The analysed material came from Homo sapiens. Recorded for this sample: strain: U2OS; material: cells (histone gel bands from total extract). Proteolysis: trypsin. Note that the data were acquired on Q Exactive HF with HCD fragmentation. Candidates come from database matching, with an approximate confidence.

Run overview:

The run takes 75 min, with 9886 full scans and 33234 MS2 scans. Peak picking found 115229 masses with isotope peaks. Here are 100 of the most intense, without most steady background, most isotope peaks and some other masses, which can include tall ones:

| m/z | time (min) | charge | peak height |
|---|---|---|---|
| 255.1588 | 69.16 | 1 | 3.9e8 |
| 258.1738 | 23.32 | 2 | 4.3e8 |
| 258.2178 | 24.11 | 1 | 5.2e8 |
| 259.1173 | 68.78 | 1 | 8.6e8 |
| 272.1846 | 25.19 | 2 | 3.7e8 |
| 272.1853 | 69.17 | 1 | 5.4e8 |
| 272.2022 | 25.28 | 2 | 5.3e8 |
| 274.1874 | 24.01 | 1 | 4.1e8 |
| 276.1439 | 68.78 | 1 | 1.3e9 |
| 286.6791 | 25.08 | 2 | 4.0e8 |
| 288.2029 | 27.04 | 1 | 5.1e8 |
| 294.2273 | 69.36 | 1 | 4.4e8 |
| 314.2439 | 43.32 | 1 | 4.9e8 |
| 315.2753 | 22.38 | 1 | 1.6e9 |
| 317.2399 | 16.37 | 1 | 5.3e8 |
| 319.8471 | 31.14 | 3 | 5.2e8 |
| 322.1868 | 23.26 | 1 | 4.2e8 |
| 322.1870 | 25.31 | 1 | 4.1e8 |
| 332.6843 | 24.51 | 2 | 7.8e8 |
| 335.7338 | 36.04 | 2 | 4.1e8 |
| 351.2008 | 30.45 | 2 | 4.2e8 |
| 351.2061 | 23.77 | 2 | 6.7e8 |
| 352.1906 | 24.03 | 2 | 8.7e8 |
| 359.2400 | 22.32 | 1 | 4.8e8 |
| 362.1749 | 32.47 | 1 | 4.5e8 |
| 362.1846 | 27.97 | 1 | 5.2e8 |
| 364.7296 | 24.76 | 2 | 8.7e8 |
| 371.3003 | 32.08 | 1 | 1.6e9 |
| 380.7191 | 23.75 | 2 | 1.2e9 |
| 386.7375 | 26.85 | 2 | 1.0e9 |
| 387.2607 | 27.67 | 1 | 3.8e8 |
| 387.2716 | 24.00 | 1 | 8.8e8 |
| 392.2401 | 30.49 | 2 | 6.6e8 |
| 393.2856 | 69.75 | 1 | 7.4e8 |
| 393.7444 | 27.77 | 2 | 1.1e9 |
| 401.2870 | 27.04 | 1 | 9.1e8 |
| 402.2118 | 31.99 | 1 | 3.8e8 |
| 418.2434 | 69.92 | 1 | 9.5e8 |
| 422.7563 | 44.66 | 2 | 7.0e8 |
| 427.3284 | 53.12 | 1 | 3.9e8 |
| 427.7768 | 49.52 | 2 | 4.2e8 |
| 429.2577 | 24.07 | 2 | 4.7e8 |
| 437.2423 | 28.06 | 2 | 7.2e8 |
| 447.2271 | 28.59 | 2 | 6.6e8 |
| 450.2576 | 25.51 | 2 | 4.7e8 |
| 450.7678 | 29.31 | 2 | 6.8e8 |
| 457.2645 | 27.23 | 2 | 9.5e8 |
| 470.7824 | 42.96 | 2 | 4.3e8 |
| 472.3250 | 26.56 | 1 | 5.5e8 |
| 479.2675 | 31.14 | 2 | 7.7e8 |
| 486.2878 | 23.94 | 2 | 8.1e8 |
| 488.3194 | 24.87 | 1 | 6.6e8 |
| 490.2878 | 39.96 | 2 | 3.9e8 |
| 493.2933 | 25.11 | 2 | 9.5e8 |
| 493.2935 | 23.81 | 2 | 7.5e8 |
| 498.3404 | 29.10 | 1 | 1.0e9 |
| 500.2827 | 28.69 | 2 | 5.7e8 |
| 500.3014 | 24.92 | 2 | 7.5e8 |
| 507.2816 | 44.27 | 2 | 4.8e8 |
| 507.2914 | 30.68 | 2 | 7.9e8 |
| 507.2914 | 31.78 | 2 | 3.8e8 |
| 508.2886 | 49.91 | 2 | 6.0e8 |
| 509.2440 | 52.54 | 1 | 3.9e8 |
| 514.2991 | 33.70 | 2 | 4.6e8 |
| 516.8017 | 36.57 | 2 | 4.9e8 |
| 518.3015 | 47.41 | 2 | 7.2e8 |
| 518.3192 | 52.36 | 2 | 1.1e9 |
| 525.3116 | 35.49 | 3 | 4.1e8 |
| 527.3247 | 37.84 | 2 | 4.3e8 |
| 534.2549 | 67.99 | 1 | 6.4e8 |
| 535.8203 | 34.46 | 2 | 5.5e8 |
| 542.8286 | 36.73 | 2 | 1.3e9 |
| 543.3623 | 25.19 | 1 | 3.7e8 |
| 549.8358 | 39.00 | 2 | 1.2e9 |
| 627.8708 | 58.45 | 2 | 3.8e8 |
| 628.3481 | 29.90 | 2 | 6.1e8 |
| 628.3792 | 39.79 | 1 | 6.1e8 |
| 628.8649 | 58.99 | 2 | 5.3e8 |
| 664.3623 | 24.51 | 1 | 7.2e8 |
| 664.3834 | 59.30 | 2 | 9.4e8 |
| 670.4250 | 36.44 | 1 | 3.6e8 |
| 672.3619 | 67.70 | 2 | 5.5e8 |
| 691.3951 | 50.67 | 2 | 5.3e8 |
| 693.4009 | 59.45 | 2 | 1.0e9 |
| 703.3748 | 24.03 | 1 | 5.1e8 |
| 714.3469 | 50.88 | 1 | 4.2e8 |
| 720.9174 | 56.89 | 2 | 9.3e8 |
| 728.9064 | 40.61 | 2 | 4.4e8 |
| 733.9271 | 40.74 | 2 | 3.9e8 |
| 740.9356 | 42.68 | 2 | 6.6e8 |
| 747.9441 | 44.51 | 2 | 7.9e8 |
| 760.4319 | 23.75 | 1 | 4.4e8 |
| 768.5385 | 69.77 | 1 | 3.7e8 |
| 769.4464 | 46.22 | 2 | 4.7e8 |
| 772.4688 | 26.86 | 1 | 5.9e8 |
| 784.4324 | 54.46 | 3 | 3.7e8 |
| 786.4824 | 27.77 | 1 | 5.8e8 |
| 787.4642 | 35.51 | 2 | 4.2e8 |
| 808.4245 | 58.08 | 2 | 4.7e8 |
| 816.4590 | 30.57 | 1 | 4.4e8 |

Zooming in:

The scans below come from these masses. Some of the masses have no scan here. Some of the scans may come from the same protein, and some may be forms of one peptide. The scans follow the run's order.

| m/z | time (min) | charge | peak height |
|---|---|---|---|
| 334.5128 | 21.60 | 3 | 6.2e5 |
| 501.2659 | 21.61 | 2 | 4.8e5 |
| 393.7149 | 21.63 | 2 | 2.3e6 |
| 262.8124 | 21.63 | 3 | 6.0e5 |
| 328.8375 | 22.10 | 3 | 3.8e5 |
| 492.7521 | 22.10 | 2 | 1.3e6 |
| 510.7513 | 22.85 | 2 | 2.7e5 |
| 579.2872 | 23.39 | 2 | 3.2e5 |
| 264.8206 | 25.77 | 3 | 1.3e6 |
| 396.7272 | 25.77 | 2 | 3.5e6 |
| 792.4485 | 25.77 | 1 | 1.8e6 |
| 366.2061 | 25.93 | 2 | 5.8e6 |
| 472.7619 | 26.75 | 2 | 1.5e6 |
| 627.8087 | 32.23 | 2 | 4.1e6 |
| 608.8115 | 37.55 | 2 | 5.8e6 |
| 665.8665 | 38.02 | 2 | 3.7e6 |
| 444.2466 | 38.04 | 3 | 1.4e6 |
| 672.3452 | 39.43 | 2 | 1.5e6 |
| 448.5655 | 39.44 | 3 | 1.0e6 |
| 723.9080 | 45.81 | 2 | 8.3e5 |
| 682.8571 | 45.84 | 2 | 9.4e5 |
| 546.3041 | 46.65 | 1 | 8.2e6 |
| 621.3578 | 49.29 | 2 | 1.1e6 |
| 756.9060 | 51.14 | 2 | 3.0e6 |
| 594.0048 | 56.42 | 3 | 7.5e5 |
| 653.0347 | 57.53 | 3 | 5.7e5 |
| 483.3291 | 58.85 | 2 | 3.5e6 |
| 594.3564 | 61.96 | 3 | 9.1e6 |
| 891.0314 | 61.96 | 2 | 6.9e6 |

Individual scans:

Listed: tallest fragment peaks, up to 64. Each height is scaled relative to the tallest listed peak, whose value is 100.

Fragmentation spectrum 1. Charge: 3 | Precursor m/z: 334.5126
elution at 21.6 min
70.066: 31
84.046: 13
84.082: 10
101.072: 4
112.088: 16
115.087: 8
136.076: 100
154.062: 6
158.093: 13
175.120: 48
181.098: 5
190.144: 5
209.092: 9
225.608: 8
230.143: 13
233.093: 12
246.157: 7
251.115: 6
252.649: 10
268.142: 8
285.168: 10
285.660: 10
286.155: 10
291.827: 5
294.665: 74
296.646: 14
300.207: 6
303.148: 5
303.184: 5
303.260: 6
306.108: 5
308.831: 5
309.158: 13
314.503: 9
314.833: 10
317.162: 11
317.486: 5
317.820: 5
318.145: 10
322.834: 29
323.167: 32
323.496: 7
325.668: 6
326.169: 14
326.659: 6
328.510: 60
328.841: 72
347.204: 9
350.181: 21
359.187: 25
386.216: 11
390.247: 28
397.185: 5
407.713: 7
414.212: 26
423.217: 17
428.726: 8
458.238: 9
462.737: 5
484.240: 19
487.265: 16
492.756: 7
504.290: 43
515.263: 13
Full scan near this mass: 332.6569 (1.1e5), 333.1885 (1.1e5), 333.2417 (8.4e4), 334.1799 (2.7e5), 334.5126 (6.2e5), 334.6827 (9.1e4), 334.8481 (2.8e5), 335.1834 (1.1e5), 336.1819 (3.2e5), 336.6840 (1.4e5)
First choice: QREERQR
Est. probability: 0.95
Protein: Splicing factor 45 (RBM17, Q96I25)
Annotation: 84.046: imm(E-H2O); 101.072: a1; 112.088: imm(R-NH3); 158.093: y1-NH3; 175.120: y1; 230.143: y3^2+; 268.142: b2-NH3; 285.168: b2; 285.660: y4-H2O^2+; 286.155: y2-NH3; 291.827: y6^3+; 294.665: y4^2+; 328.510: p-H2O^3+; 328.841: p-NH3^3+; 350.181: b5^2+; 359.187: y5^2+; 386.216: a3; 397.185: b3-NH3; 414.212: b3; 428.726: y6-NH3^2+

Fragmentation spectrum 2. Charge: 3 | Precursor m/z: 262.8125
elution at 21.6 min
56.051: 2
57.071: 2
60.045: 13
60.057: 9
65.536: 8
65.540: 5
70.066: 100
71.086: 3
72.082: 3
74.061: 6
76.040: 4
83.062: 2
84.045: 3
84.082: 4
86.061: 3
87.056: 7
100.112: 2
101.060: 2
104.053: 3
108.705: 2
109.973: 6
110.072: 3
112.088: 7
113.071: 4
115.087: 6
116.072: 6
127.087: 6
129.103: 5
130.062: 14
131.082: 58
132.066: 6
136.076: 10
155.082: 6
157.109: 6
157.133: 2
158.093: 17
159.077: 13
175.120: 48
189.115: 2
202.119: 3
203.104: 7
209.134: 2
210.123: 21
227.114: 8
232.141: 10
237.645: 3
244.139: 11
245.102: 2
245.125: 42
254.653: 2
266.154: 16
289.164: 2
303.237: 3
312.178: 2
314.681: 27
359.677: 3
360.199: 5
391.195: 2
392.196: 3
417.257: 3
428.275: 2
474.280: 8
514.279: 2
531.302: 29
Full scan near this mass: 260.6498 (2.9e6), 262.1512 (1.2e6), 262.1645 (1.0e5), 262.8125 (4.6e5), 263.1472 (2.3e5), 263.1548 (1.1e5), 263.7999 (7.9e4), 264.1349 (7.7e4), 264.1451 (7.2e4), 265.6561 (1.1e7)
First choice: SAPGGGGKR
Est. probability: 0.95
Protein: LIM and SH3 domain protein 1 (LASP1, Q14847)
Annotation: 60.045: a1; 70.066: imm(P); 84.082: imm(K-NH3); 112.088: imm(R-NH3); 127.087: int(PG-CO); 131.082: a2; 155.082: int(PG); 157.109: y1-H2O; 158.093: y1-NH3; 159.077: b2; 175.120: y1; 209.134: y4^2+; 210.123: y7^3+; 237.645: y5^2+; 266.154: y6^2+; 314.681: y7^2+; 417.257: y4; 474.280: y5; 514.279: y6-NH3; 531.302: y6

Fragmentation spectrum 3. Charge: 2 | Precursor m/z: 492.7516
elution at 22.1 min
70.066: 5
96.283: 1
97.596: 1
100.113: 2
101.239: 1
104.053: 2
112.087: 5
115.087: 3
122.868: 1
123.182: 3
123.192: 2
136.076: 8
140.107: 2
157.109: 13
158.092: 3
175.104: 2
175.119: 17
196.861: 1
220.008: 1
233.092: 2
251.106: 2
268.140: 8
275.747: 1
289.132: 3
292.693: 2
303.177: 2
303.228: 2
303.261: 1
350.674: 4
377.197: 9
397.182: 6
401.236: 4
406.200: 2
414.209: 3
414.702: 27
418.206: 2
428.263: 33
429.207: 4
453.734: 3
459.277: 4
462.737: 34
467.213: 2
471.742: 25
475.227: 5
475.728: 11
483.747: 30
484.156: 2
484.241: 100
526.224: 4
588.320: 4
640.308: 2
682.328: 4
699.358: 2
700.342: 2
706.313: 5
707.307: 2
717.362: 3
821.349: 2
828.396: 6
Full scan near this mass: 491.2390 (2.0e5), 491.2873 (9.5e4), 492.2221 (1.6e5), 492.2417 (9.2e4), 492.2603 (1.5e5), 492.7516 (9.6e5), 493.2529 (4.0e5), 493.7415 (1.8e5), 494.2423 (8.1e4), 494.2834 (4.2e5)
Against scan 1, the neutral mass is about 17.03 Da lighter. Shared peaks include scan 1's y1. Shifted by that mass: scan 1's b2 to 268.140, b3 to 397.182.
First choice: [Gln->pyro-Glu]-QREERQR
Est. probability: 0.99
Protein: Splicing factor 45 (RBM17, Q96I25)
Annotation: 112.087: imm(R-NH3); 157.109: y1-H2O; 158.092: y1-NH3; 175.119: y1; 268.140: b2; 303.177: y2; 350.674: y5-NH3^2+; 397.182: b3; 414.209: int(ERQ); 459.277: y3; 483.747: p-H2O^2+; 484.241: p-NH3^2+; 526.224: b4; 588.320: y4; 682.328: b5; 699.358: y5-H2O; 700.342: y5-NH3; 717.362: y5

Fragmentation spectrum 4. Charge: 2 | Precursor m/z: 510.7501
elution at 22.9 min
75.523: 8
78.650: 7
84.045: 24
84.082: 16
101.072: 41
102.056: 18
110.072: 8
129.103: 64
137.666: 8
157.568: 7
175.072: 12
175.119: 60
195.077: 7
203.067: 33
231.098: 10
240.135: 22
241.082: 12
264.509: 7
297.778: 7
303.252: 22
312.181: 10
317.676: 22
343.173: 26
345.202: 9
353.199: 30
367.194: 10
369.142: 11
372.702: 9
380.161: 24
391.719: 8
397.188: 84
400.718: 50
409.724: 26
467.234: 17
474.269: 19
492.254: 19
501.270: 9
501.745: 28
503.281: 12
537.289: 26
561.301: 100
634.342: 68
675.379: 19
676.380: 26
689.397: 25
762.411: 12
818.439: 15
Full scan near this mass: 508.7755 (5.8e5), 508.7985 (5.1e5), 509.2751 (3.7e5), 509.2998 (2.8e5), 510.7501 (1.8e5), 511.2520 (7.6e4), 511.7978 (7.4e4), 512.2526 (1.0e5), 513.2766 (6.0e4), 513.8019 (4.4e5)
First choice: SDEKSK[Propionyl]DR
Est. probability: 0.90
Protein: RNA-binding protein with serine-rich domain 1 (RNPS1, Q15287)
Annotation: 84.045: imm(E-H2O); 84.082: imm(K-NH3); 102.056: imm(E); 175.072: a2; 175.119: y1; 203.067: b2; 345.202: y5^2+; 400.718: y6-H2O^2+; 409.724: y6^2+; 467.234: y7^2+; 474.269: y3; 501.745: p-H2O^2+; 561.301: y4; 689.397: y5; 818.439: y6

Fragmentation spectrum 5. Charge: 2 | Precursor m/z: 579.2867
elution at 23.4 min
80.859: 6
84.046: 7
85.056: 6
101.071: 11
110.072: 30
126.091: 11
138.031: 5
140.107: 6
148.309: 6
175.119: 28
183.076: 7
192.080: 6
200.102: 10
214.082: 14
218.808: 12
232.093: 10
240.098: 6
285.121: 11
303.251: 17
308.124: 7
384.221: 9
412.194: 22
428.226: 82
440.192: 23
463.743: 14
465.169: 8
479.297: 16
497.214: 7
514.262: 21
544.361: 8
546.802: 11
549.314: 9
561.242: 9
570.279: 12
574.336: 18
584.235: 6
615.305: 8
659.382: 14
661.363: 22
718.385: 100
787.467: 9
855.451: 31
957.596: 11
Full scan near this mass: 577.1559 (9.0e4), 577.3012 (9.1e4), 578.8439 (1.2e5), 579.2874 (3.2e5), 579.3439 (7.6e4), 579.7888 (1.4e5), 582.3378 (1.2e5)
First choice: SGSAHGSGK[Propionyl]SAR
Est. probability: 0.90
Protein: Transformer-2 protein homolog beta (TRA2B, P62995)
Annotation: 110.072: imm(H); 175.119: y1; 214.082: b3-H2O; 232.093: b3; 285.121: b4-H2O; 412.194: a5; 428.226: y8^2+; 440.192: b5; 463.743: y9^2+; 497.214: b6; 570.279: p-H2O^2+; 574.336: y5; 584.235: b7; 661.363: y6; 718.385: y7; 855.451: y8

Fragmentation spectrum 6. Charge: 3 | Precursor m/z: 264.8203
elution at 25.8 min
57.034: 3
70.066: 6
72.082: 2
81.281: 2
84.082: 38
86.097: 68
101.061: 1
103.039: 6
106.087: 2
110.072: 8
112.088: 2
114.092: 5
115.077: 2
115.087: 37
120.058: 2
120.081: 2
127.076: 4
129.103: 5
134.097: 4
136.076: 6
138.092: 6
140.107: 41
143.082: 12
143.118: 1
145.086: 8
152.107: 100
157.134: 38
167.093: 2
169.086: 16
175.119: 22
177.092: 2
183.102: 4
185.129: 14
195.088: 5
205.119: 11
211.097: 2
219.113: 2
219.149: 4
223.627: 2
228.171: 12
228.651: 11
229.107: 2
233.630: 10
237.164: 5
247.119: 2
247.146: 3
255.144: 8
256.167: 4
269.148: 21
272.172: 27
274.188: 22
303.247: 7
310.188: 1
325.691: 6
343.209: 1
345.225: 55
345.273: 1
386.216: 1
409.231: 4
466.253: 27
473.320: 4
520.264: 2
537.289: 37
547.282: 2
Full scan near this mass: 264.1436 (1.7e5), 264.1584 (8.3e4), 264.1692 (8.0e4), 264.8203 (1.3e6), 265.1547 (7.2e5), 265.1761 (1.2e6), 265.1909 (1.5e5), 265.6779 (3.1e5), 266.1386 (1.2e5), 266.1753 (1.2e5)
First choice: AALAGHPR
Est. probability: 0.99
Protein: Platelet-activating factor acetylhydrolase IB subunit alpha1 (PAFAH1B3, Q15102)
Annotation: 70.066: imm(P); 86.097: imm(L/I); 110.072: imm(H); 112.088: imm(R-NH3); 115.087: a2; 143.082: b2; 157.134: int(AL-CO); 167.093: int(GH-CO); 175.119: y1; 185.129: int(AL); 195.088: int(GH); 205.119: y3^2+; 228.171: a3; 233.630: y4^2+; 255.144: y2-NH3; 256.167: b3; 269.148: y5^2+; 272.172: y2; 325.691: y6^2+; 409.231: y3; 466.253: y4; 520.264: y5-NH3; 537.289: y5

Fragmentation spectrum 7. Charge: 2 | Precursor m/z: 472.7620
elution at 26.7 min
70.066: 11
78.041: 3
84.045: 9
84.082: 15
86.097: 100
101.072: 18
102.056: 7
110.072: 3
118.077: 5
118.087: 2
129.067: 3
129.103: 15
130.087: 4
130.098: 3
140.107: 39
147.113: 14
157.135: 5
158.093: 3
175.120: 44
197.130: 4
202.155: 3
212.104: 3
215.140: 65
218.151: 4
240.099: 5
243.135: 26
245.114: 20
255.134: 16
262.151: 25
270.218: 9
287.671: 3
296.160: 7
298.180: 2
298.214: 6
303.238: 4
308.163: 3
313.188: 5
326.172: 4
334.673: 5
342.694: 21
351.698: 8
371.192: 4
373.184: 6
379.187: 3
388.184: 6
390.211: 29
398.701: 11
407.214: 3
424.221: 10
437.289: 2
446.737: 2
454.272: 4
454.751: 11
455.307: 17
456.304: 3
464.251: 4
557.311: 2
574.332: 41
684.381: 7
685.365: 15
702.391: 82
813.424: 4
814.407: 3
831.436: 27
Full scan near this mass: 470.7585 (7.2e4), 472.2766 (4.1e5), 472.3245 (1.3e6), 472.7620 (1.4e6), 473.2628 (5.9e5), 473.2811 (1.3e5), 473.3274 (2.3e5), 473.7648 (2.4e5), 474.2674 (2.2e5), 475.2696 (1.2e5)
First choice: LEQK[Propionyl]QSR
Est. probability: 0.90
Protein: UBX domain-containing protein 6 (UBXN6, Q9BZV1)
Annotation: 84.045: imm(E-H2O); 86.097: imm(L/I); 101.072: imm(Q); 102.056: imm(E); 158.093: y1-NH3; 175.120: y1; 215.140: a2; 243.135: b2; 262.151: y2; 287.671: y4^2+; 313.188: int(QK[Propionyl]); 342.694: y5-H2O^2+; 351.698: y5^2+; 371.192: b3; 373.184: y3-NH3; 390.211: y3; 407.214: y6-H2O^2+; 464.251: p-NH3^2+; 557.311: y4-NH3; 574.332: y4; 684.381: y5-H2O; 685.365: y5-NH3; 702.391: y5; 813.424: y6-H2O; 814.407: y6-NH3; 831.436: y6

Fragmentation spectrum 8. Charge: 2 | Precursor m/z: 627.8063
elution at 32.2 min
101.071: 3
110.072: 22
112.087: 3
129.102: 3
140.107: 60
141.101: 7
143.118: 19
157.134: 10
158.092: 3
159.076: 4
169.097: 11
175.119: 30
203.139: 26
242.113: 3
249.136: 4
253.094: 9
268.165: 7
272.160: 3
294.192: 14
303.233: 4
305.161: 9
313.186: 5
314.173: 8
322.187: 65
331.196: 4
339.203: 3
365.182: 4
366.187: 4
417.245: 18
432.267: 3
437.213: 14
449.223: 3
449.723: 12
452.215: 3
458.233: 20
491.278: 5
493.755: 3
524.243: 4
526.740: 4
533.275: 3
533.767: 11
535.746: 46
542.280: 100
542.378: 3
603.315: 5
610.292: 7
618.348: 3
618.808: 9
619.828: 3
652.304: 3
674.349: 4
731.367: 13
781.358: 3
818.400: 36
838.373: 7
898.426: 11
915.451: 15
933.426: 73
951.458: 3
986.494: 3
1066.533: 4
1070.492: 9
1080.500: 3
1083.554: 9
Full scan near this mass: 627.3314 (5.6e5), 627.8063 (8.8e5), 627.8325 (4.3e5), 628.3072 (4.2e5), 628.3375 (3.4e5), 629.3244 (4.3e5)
First choice: K[Propionyl]HDSGAADLER
Est. probability: 0.90
Protein: Huntingtin-interacting protein K (HYPK, Q9NX55)
Annotation: 110.072: imm(H); 112.087: imm(R-NH3); 157.134: a1; 158.092: y1-NH3; 175.119: y1; 253.094: int(HD); 294.192: a2; 305.161: b2-NH3; 322.187: b2; 366.187: y7^2+; 417.245: y3; 437.213: b3; 524.243: b4; 526.740: y10-H2O^2+; 535.746: y10^2+; 603.315: y5; 618.808: p-H2O^2+; 652.304: b6; 674.349: y6; 731.367: y7; 818.400: y8; 838.373: b8; 933.426: y9; 951.458: b9; 1070.492: y10; 1080.500: b10

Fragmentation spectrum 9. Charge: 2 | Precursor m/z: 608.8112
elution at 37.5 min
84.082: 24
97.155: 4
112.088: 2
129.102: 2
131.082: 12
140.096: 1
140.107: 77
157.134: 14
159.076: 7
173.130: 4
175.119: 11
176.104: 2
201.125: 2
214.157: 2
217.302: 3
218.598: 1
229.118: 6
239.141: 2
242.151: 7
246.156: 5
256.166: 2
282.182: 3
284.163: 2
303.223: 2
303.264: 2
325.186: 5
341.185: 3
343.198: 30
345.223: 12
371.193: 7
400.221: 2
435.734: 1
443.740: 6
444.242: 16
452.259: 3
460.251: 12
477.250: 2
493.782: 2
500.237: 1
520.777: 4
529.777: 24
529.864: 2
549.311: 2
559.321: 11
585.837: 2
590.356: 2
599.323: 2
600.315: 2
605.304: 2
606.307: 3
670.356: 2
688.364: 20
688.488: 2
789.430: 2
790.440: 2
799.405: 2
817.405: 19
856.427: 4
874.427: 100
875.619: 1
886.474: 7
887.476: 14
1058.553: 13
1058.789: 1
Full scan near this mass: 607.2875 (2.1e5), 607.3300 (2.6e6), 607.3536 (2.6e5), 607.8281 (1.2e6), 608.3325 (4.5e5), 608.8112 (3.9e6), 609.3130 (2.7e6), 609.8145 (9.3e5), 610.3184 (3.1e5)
First choice: SAK[Propionyl]GEEVDVAR
Est. probability: 0.90
Protein: N(G),N(G)-dimethylarginine dimethylaminohydrolase 1 (DDAH1, O94760)
Annotation: 112.088: imm(R-NH3); 131.082: a2; 159.076: b2; 175.119: y1; 201.125: int(EV-CO); 214.157: int(K[Propionyl]G-CO); 229.118: int(EV); 242.151: int(K[Propionyl]G); 246.156: y2; 256.166: int(AK[Propionyl]); 325.186: b3-H2O; 343.198: b3; 345.223: y3; 371.193: int(K[Propionyl]GE); 400.221: b4; 460.251: y4; 500.237: int(K[Propionyl]GEE); 520.777: y9-H2O^2+; 529.777: y9^2+; 559.321: y5; 670.356: y6-H2O; 688.364: y6; 817.405: y7; 874.427: y8; 1058.553: y9

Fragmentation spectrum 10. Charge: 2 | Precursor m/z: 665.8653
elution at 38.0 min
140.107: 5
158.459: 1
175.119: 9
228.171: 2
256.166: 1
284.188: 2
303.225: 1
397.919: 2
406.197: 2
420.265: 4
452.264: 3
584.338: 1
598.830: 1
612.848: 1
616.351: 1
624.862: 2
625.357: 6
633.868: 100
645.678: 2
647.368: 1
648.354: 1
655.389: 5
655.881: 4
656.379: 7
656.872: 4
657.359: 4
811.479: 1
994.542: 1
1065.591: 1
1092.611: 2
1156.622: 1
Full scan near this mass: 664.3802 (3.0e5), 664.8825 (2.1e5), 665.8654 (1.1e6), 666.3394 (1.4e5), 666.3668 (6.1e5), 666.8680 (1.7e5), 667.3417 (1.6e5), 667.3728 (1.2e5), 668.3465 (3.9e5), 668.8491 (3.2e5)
First choice: K[Propionyl]AGDRVM[Oxidation]VLNR
Est. probability: 0.35
Protein: Synaptic vesicle membrane protein VAT-1 homolog (VAT1, Q99536), if the peptide is right
Annotation: 175.119: y1; 228.171: a2; 256.166: b2; 420.265: y7-CH4SO^2+; 452.264: y7^2+; 633.868: p-CH4SO^2+; 648.354: y5; 656.872: p-H2O^2+; 657.359: p-NH3^2+; 1156.622: b10

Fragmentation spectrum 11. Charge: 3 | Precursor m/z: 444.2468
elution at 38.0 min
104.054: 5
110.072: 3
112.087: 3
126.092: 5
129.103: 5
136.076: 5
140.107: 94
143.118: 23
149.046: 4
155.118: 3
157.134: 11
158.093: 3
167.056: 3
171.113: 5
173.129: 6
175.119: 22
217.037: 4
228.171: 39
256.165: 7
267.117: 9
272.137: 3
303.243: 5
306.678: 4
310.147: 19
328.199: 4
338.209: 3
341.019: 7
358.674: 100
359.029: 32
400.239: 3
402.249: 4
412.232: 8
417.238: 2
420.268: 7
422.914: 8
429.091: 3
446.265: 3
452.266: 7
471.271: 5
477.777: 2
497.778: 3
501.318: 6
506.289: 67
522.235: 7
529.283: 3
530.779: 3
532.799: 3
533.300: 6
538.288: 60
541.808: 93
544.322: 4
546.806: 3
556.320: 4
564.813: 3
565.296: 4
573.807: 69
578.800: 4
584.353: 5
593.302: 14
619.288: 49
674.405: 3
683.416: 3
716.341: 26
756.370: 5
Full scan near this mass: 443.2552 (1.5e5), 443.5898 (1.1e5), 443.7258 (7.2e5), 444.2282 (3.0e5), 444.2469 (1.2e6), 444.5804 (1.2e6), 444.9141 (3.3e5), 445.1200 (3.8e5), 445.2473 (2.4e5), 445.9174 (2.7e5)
First choice: K[Propionyl]AGDRVM[Oxidation]VLNR
Est. probability: 0.90
Protein: Synaptic vesicle membrane protein VAT-1 homolog (VAT1, Q99536)
Annotation: 104.054: imm(M); 112.087: imm(R-NH3); 157.134: a1; 158.093: y1-NH3; 175.119: y1; 228.171: a2; 256.165: b2; 272.137: y2-NH3; 402.249: y3; 420.268: y7-CH4SO^2+; 422.914: p-CH4SO^3+; 452.266: y7^2+; 501.318: y4; 506.289: y9-CH4SO^2+; 529.283: y9-H2O^2+; 538.288: y9^2+; 541.808: y10-CH4SO^2+; 565.296: y10-NH3^2+; 573.807: y10^2+; 578.800: b10^2+; 584.353: y5-CH4SO

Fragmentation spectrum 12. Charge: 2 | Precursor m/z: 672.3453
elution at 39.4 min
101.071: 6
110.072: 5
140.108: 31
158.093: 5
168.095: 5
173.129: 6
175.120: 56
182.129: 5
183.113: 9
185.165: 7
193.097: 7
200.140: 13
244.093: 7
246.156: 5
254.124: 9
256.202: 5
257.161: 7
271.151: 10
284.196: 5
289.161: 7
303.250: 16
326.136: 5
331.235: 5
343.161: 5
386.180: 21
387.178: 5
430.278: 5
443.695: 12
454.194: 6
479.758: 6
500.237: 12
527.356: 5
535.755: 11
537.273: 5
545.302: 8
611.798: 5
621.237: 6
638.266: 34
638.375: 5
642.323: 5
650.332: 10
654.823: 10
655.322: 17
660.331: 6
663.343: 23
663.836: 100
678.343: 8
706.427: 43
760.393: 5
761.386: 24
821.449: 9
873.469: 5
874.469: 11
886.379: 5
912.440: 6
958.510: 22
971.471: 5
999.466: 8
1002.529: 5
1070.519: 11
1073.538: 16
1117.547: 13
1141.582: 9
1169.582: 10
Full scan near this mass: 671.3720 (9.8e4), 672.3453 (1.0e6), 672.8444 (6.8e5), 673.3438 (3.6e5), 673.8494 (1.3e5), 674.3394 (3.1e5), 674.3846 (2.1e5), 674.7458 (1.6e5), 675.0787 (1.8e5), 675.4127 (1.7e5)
First choice: NRDHDTFLAVR
Est. probability: 0.99
Protein: Vesicular integral-membrane protein VIP36 (LMAN2, Q12907)
Annotation: 110.072: imm(H); 158.093: y1-NH3; 175.120: y1; 254.124: b2-NH3; 257.161: y2-NH3; 271.151: b2; 284.196: int(LAV); 386.180: b3; 443.695: b7^2+; 479.758: y8^2+; 500.237: b8^2+; 535.755: b9^2+; 537.273: y9^2+; 621.237: b5-NH3; 638.266: b5; 663.343: p-H2O^2+; 663.836: p-NH3^2+; 706.427: y6; 821.449: y7; 886.379: b7; 958.510: y8; 971.471: a8; 999.466: b8; 1073.538: y9; 1141.582: a10; 1169.582: b10

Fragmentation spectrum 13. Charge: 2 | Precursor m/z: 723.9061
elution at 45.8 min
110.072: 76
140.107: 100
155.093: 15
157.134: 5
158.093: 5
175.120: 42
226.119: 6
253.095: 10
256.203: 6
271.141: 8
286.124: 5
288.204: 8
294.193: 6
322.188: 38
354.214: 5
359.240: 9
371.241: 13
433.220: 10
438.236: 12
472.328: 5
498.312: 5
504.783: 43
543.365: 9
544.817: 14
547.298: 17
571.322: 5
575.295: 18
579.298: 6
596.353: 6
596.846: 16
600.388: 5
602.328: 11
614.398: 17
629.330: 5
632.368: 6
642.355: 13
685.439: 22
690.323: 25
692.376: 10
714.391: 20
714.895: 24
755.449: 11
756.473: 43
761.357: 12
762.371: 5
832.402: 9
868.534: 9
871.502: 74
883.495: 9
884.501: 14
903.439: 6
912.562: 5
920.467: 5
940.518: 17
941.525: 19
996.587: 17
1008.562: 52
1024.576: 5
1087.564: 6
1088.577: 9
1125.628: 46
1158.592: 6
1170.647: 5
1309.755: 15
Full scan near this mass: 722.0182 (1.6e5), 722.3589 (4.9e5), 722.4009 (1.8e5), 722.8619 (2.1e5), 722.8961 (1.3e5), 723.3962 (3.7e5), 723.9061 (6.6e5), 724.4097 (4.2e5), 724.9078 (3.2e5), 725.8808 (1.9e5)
First choice: HK[Propionyl]EQLLAAEPVR
Est. probability: 0.90
Protein: UBX domain-containing protein 6 (UBXN6, Q9BZV1)
Annotation: 110.072: imm(H); 158.093: y1-NH3; 175.120: y1; 294.193: a2; 322.188: b2; 354.214: y3-NH3; 371.241: y3; 433.220: b3-H2O; 571.322: y5; 579.298: b4; 642.355: y6; 692.376: b5; 714.895: p-H2O^2+; 755.449: y7; 868.534: y8; 996.587: y9; 1125.628: y10; 1309.755: y11

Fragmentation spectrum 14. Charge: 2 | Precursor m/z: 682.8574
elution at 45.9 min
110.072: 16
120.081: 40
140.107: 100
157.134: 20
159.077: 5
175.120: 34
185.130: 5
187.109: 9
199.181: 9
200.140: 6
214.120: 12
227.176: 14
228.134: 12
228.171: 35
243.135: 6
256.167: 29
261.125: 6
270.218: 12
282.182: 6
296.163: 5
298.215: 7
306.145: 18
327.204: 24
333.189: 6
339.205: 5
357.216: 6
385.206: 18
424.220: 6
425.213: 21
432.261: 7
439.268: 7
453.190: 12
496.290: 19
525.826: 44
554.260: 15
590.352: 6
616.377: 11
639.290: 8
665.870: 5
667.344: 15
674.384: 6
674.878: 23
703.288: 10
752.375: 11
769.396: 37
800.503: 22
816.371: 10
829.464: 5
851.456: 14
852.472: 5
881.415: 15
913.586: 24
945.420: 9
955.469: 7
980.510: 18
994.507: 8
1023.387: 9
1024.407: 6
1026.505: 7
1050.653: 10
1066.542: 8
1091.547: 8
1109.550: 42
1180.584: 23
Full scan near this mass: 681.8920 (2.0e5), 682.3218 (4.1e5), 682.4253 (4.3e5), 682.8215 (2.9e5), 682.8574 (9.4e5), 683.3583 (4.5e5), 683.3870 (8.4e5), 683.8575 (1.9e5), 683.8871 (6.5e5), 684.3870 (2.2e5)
First choice: K[Propionyl]AEEK[Propionyl]LESYR
Est. probability: 0.85
Protein: G patch domain-containing protein 11 (GPATCH11, Q8N954)
Annotation: 157.134: a1; 175.120: y1; 228.171: a2; 256.167: b2; 357.216: a3; 385.206: b3; 425.213: y3; 554.260: y4; 667.344: y5; 851.456: y6; 980.510: y7; 1091.547: y8-H2O; 1109.550: y8; 1180.584: y9

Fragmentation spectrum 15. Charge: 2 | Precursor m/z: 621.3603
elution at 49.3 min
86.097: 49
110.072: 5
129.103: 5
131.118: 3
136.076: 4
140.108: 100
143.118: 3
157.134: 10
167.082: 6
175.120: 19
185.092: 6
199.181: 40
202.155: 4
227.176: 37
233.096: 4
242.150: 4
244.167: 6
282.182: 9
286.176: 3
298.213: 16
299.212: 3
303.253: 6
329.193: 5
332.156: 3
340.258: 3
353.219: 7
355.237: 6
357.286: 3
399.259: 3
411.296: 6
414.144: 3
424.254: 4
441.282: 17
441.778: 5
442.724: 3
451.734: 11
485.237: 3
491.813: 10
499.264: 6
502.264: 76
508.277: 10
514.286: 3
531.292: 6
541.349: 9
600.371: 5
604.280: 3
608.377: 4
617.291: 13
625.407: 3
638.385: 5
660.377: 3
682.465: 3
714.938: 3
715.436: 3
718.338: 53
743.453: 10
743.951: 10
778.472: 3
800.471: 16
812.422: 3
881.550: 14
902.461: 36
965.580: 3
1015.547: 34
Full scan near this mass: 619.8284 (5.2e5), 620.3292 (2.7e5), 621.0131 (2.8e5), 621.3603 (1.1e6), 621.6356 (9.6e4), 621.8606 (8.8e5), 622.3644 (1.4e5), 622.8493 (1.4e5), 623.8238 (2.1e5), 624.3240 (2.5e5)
First choice: LLLK[Propionyl]TDPTER
Est. probability: 0.90
Protein: MAP kinase-activated protein kinase 3 (MAPKAPK3, Q16644)
Annotation: 86.097: imm(L/I); 175.120: y1; 199.181: a2; 227.176: b2; 286.176: int(K[Propionyl]T); 298.213: int(LK[Propionyl]); 340.258: b3; 399.259: int(LK[Propionyl]T); 411.296: int(LLK[Propionyl]); 442.724: y7-H2O^2+; 451.734: y7^2+; 485.237: y4-NH3; 502.264: y4; 508.277: y8^2+; 514.286: int(LK[Propionyl]TD); 617.291: y5; 718.338: y6; 902.461: y7; 1015.547: y8

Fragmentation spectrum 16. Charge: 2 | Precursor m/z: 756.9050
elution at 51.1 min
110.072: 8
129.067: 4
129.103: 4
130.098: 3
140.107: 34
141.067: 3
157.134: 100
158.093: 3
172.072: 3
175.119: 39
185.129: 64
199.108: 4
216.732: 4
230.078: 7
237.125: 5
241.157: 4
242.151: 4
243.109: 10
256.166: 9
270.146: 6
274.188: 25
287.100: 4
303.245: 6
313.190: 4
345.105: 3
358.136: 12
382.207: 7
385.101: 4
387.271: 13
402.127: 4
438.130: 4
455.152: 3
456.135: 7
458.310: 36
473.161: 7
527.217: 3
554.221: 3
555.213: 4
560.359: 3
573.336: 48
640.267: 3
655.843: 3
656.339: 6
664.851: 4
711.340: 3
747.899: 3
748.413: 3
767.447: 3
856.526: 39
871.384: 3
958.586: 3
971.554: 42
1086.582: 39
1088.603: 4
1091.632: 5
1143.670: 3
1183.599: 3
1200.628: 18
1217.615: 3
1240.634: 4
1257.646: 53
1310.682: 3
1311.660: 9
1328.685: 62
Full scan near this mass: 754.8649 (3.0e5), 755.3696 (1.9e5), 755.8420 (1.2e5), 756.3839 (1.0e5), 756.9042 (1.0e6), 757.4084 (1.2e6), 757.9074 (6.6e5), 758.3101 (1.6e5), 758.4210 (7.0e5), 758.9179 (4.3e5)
First choice: AIAGNDDVK[Propionyl]DAIVR
Est. probability: 0.90
Protein: Armadillo repeat-containing protein 6 (ARMC6, Q6NXE6)
Annotation: 129.067: int(AG); 157.134: a2; 158.093: y1-NH3; 172.072: int(GN); 175.119: y1; 185.129: b2; 230.078: int(ND); 242.151: int(IAG); 243.109: int(AGN); 256.166: b3; 274.188: y2; 287.100: int(GND); 313.190: b4; 345.105: int(NDD); 358.136: int(AGND); 387.271: y3; 402.127: int(GNDD); 458.310: y4; 573.336: y5; 655.843: y12-H2O^2+; 664.851: y12^2+; 747.899: p-H2O^2+; 856.526: y7; 971.554: y8; 1086.582: y9; 1183.599: y10-NH3; 1200.628: y10; 1257.646: y11; 1310.682: y12-H2O; 1311.660: y12-NH3; 1328.685: y12

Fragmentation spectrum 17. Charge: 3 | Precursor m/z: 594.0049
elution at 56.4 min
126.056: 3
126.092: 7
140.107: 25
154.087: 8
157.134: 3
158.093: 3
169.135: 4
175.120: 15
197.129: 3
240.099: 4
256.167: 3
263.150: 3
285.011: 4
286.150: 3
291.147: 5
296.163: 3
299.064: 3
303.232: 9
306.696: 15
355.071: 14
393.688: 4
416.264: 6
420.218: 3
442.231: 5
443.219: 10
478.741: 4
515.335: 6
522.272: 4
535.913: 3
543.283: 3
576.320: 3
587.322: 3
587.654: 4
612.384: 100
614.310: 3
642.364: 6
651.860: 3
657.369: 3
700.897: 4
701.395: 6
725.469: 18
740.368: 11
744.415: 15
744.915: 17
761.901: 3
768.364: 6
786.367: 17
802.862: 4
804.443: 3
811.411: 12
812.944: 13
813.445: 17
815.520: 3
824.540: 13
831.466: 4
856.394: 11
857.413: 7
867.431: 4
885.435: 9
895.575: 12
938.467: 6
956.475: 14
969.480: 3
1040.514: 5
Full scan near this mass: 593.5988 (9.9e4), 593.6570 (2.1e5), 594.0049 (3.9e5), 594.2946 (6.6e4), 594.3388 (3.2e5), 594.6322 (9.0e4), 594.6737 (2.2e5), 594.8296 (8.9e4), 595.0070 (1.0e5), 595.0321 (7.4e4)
First choice: [Propionyl]-KEQTADGVAVIPVLQR
Est. probability: 0.75
Other possibilities: K[Propionyl]EQTADGVAVIPVLQR, 0.15
Protein: ADP-sugar pyrophosphatase (NUDT5, Q9UKK9)
Annotation, taking the likeliest candidate: 157.134: a1; 158.093: y1-NH3; 169.135: int(PV-CO); 175.120: y1; 197.129: int(PV); 286.150: y2-NH3; 296.163: b2-H2O; 306.696: y5^2+; 393.688: b7^2+; 416.264: y3; 442.231: b3; 443.219: b8^2+; 478.741: b9^2+; 515.335: y4; 543.283: b4; 612.384: y5; 614.310: b5; 725.469: y6; 768.364: b7-H2O; 786.367: b7; 824.540: y7; 867.431: b8-H2O; 885.435: b8; 895.575: y8; 938.467: b9-H2O; 956.475: b9

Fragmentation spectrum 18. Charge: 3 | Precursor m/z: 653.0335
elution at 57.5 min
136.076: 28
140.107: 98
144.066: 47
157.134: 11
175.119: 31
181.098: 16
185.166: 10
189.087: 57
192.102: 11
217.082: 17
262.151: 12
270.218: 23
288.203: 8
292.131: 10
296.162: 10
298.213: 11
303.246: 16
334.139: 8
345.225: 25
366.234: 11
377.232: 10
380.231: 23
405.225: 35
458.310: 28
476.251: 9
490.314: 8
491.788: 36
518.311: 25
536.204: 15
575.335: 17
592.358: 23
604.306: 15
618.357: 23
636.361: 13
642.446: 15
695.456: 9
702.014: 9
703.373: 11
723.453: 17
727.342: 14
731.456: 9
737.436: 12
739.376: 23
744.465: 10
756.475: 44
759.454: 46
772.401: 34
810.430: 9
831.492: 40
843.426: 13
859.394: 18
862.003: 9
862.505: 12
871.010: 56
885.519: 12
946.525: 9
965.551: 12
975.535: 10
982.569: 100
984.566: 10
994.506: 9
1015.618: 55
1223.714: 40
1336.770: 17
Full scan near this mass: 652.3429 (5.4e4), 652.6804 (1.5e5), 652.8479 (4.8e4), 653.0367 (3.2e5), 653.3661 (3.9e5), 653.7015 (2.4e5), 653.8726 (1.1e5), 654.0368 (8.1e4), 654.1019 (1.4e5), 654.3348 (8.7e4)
First choice: DTPGLHIGK[Propionyl]PENK[Propionyl]LGLR
Est. probability: 0.90
Protein: Short/branched chain specific acyl-CoA dehydrogenase, mitochondrial (ACADSB, P45954)
Annotation: 175.119: y1; 189.087: a2; 217.082: b2; 288.203: y2; 345.225: y3; 405.225: int(PGLH); 458.310: y4; 491.788: y8^2+; 518.311: int(PGLHI); 575.335: y9-NH3^2+; 737.436: y12^2+; 756.475: y6; 862.003: y15-H2O^2+; 862.505: y15-NH3^2+; 871.010: y15^2+; 885.519: y7; 965.551: y8-NH3; 975.535: b9; 982.569: y8; 1223.714: y10

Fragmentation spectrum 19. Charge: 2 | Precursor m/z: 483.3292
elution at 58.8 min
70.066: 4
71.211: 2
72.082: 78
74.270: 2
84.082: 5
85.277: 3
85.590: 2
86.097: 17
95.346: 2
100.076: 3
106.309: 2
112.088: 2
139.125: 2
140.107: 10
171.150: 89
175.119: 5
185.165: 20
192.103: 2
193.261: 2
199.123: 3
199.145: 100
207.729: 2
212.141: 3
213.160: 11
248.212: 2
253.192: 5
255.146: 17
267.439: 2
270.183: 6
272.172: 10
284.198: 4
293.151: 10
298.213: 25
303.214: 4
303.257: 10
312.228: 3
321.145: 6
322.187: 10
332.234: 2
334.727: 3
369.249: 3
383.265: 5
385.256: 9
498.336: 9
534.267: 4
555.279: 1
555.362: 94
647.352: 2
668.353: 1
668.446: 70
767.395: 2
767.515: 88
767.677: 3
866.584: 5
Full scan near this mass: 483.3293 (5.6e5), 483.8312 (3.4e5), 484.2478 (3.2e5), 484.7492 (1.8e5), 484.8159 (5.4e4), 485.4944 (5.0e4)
First choice: VVVLGLLPR
Est. probability: 0.99
Protein: Platelet-activating factor acetylhydrolase IB subunit alpha1 (PAFAH1B3, Q15102)
Annotation: 70.066: imm(P); 72.082: imm(V); 86.097: imm(L/I); 112.088: imm(R-NH3); 171.150: a2; 175.119: y1; 185.165: int(VL-CO); 199.145: b2; 213.160: int(VL); 255.146: y2-NH3; 270.183: int(VLG); 272.172: y2; 284.198: int(LGL); 298.213: b3; 312.228: int(VVL); 334.727: y6^2+; 369.249: int(VVLG); 383.265: int(VLGL); 385.256: y3; 498.336: y4; 555.362: y5; 668.446: y6; 767.515: y7; 866.584: y8

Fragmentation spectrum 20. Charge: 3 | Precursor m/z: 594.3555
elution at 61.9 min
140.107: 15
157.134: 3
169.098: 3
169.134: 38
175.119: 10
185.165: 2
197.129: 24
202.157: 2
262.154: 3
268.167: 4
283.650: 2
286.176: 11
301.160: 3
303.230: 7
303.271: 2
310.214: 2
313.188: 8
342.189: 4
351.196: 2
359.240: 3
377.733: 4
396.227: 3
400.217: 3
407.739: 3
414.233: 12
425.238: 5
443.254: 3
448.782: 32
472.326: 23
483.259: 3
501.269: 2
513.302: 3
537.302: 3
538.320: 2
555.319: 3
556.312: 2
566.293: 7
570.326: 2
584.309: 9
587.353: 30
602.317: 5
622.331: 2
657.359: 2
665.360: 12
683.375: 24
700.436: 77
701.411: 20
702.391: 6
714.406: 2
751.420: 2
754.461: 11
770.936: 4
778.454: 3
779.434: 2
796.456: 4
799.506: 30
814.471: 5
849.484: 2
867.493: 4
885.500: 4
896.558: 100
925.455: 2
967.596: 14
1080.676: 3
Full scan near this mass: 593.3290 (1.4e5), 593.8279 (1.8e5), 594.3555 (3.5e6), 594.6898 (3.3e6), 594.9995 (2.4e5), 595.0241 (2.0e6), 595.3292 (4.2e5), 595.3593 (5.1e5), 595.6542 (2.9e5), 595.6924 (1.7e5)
First choice: TK[Propionyl]QSTVLAPVIDLK[Propionyl]R
Est. probability: 0.90
Protein: Splicing factor 45 (RBM17, Q96I25)
Annotation: 169.098: int(AP); 169.134: int(PV-CO); 175.119: y1; 197.129: int(PV); 268.167: b2-H2O; 286.176: b2; 310.214: int(PVI); 313.188: int(K[Propionyl]Q); 342.189: b6-H2O^2+; 351.196: b6^2+; 359.240: y2; 396.227: b3-H2O; 400.217: int(K[Propionyl]QS); 407.739: b7^2+; 414.233: b3; 425.238: int(PVID); 443.254: b8^2+; 448.782: y7^2+; 472.326: y3; 483.259: b4-H2O; 501.269: b4; 570.326: y4-NH3; 584.309: b5-H2O; 587.353: y4; 602.317: b5; 683.375: b6-H2O; 700.436: y5; 796.456: b7-H2O; 799.506: y6; 814.471: b7; 867.493: b8-H2O; 885.500: b8; 896.558: y7; 967.596: y8; 1080.676: y9

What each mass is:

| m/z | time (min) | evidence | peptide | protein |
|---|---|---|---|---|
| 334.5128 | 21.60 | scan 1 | QREERQR | RBM17 |
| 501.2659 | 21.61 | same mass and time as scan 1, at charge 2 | QREERQR | RBM17 |
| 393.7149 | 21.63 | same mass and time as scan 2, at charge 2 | SAPGGGGKR | LASP1 |
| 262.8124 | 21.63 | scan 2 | SAPGGGGKR | LASP1 |
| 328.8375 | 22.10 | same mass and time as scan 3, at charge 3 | [Gln->pyro-Glu]-QREERQR | RBM17 |
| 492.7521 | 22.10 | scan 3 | [Gln->pyro-Glu]-QREERQR | RBM17 |
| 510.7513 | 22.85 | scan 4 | SDEKSK[Propionyl]DR | RNPS1 |
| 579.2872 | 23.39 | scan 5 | SGSAHGSGK[Propionyl]SAR | TRA2B |
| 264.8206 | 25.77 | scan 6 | AALAGHPR | PAFAH1B3 |
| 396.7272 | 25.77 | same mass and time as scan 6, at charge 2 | AALAGHPR | PAFAH1B3 |
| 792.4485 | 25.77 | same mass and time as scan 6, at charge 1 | AALAGHPR | PAFAH1B3 |
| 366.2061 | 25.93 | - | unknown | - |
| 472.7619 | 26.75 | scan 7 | LEQK[Propionyl]QSR | UBXN6 |
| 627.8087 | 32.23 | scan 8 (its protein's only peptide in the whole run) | K[Propionyl]HDSGAADLER | HYPK (rests on one peptide) |
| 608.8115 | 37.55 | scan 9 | SAK[Propionyl]GEEVDVAR | DDAH1 |
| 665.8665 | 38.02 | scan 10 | K[Propionyl]AGDRVM[Oxidation]VLNR (only a guess) | VAT1, if the peptide is right |
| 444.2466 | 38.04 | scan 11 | K[Propionyl]AGDRVM[Oxidation]VLNR | VAT1 |
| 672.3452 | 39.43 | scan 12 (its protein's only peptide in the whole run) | NRDHDTFLAVR | LMAN2 (rests on one peptide) |
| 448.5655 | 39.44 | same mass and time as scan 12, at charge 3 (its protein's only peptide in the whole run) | NRDHDTFLAVR | LMAN2 (rests on one peptide) |
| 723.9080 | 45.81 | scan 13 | HK[Propionyl]EQLLAAEPVR | UBXN6 |
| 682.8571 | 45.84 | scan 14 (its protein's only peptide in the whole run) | K[Propionyl]AEEK[Propionyl]LESYR | GPATCH11 (rests on one peptide) |
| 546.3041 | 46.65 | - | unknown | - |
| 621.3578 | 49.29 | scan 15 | LLLK[Propionyl]TDPTER | MAPKAPK3 |
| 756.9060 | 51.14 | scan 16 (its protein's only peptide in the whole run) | AIAGNDDVK[Propionyl]DAIVR | ARMC6 (rests on one peptide) |
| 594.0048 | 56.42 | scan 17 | [Propionyl]-KEQTADGVAVIPVLQR (site uncertain) | NUDT5 |
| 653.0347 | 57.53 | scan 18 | DTPGLHIGK[Propionyl]PENK[Propionyl]LGLR | ACADSB |
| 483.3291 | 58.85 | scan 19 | VVVLGLLPR | PAFAH1B3 |
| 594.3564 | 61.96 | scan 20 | TK[Propionyl]QSTVLAPVIDLK[Propionyl]R | RBM17 |
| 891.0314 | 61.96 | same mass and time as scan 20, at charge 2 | TK[Propionyl]QSTVLAPVIDLK[Propionyl]R | RBM17 |

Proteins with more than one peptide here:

- Scans 1, 3 and 20: 2 peptides of Splicing factor 45 (RBM17, Q96I25). These scans cover residues 45-59 and 115-121 of its 401 residues.
- Scans 6 and 19: 2 peptides of Platelet-activating factor acetylhydrolase IB subunit alpha1 (PAFAH1B3, Q15102). These scans cover residues 133-141 and 161-168 of its 231 residues.
- Scans 7 and 13: 2 peptides of UBX domain-containing protein 6 (UBXN6, Q9BZV1). These scans cover residues 63-69 and 256-267 of its 441 residues.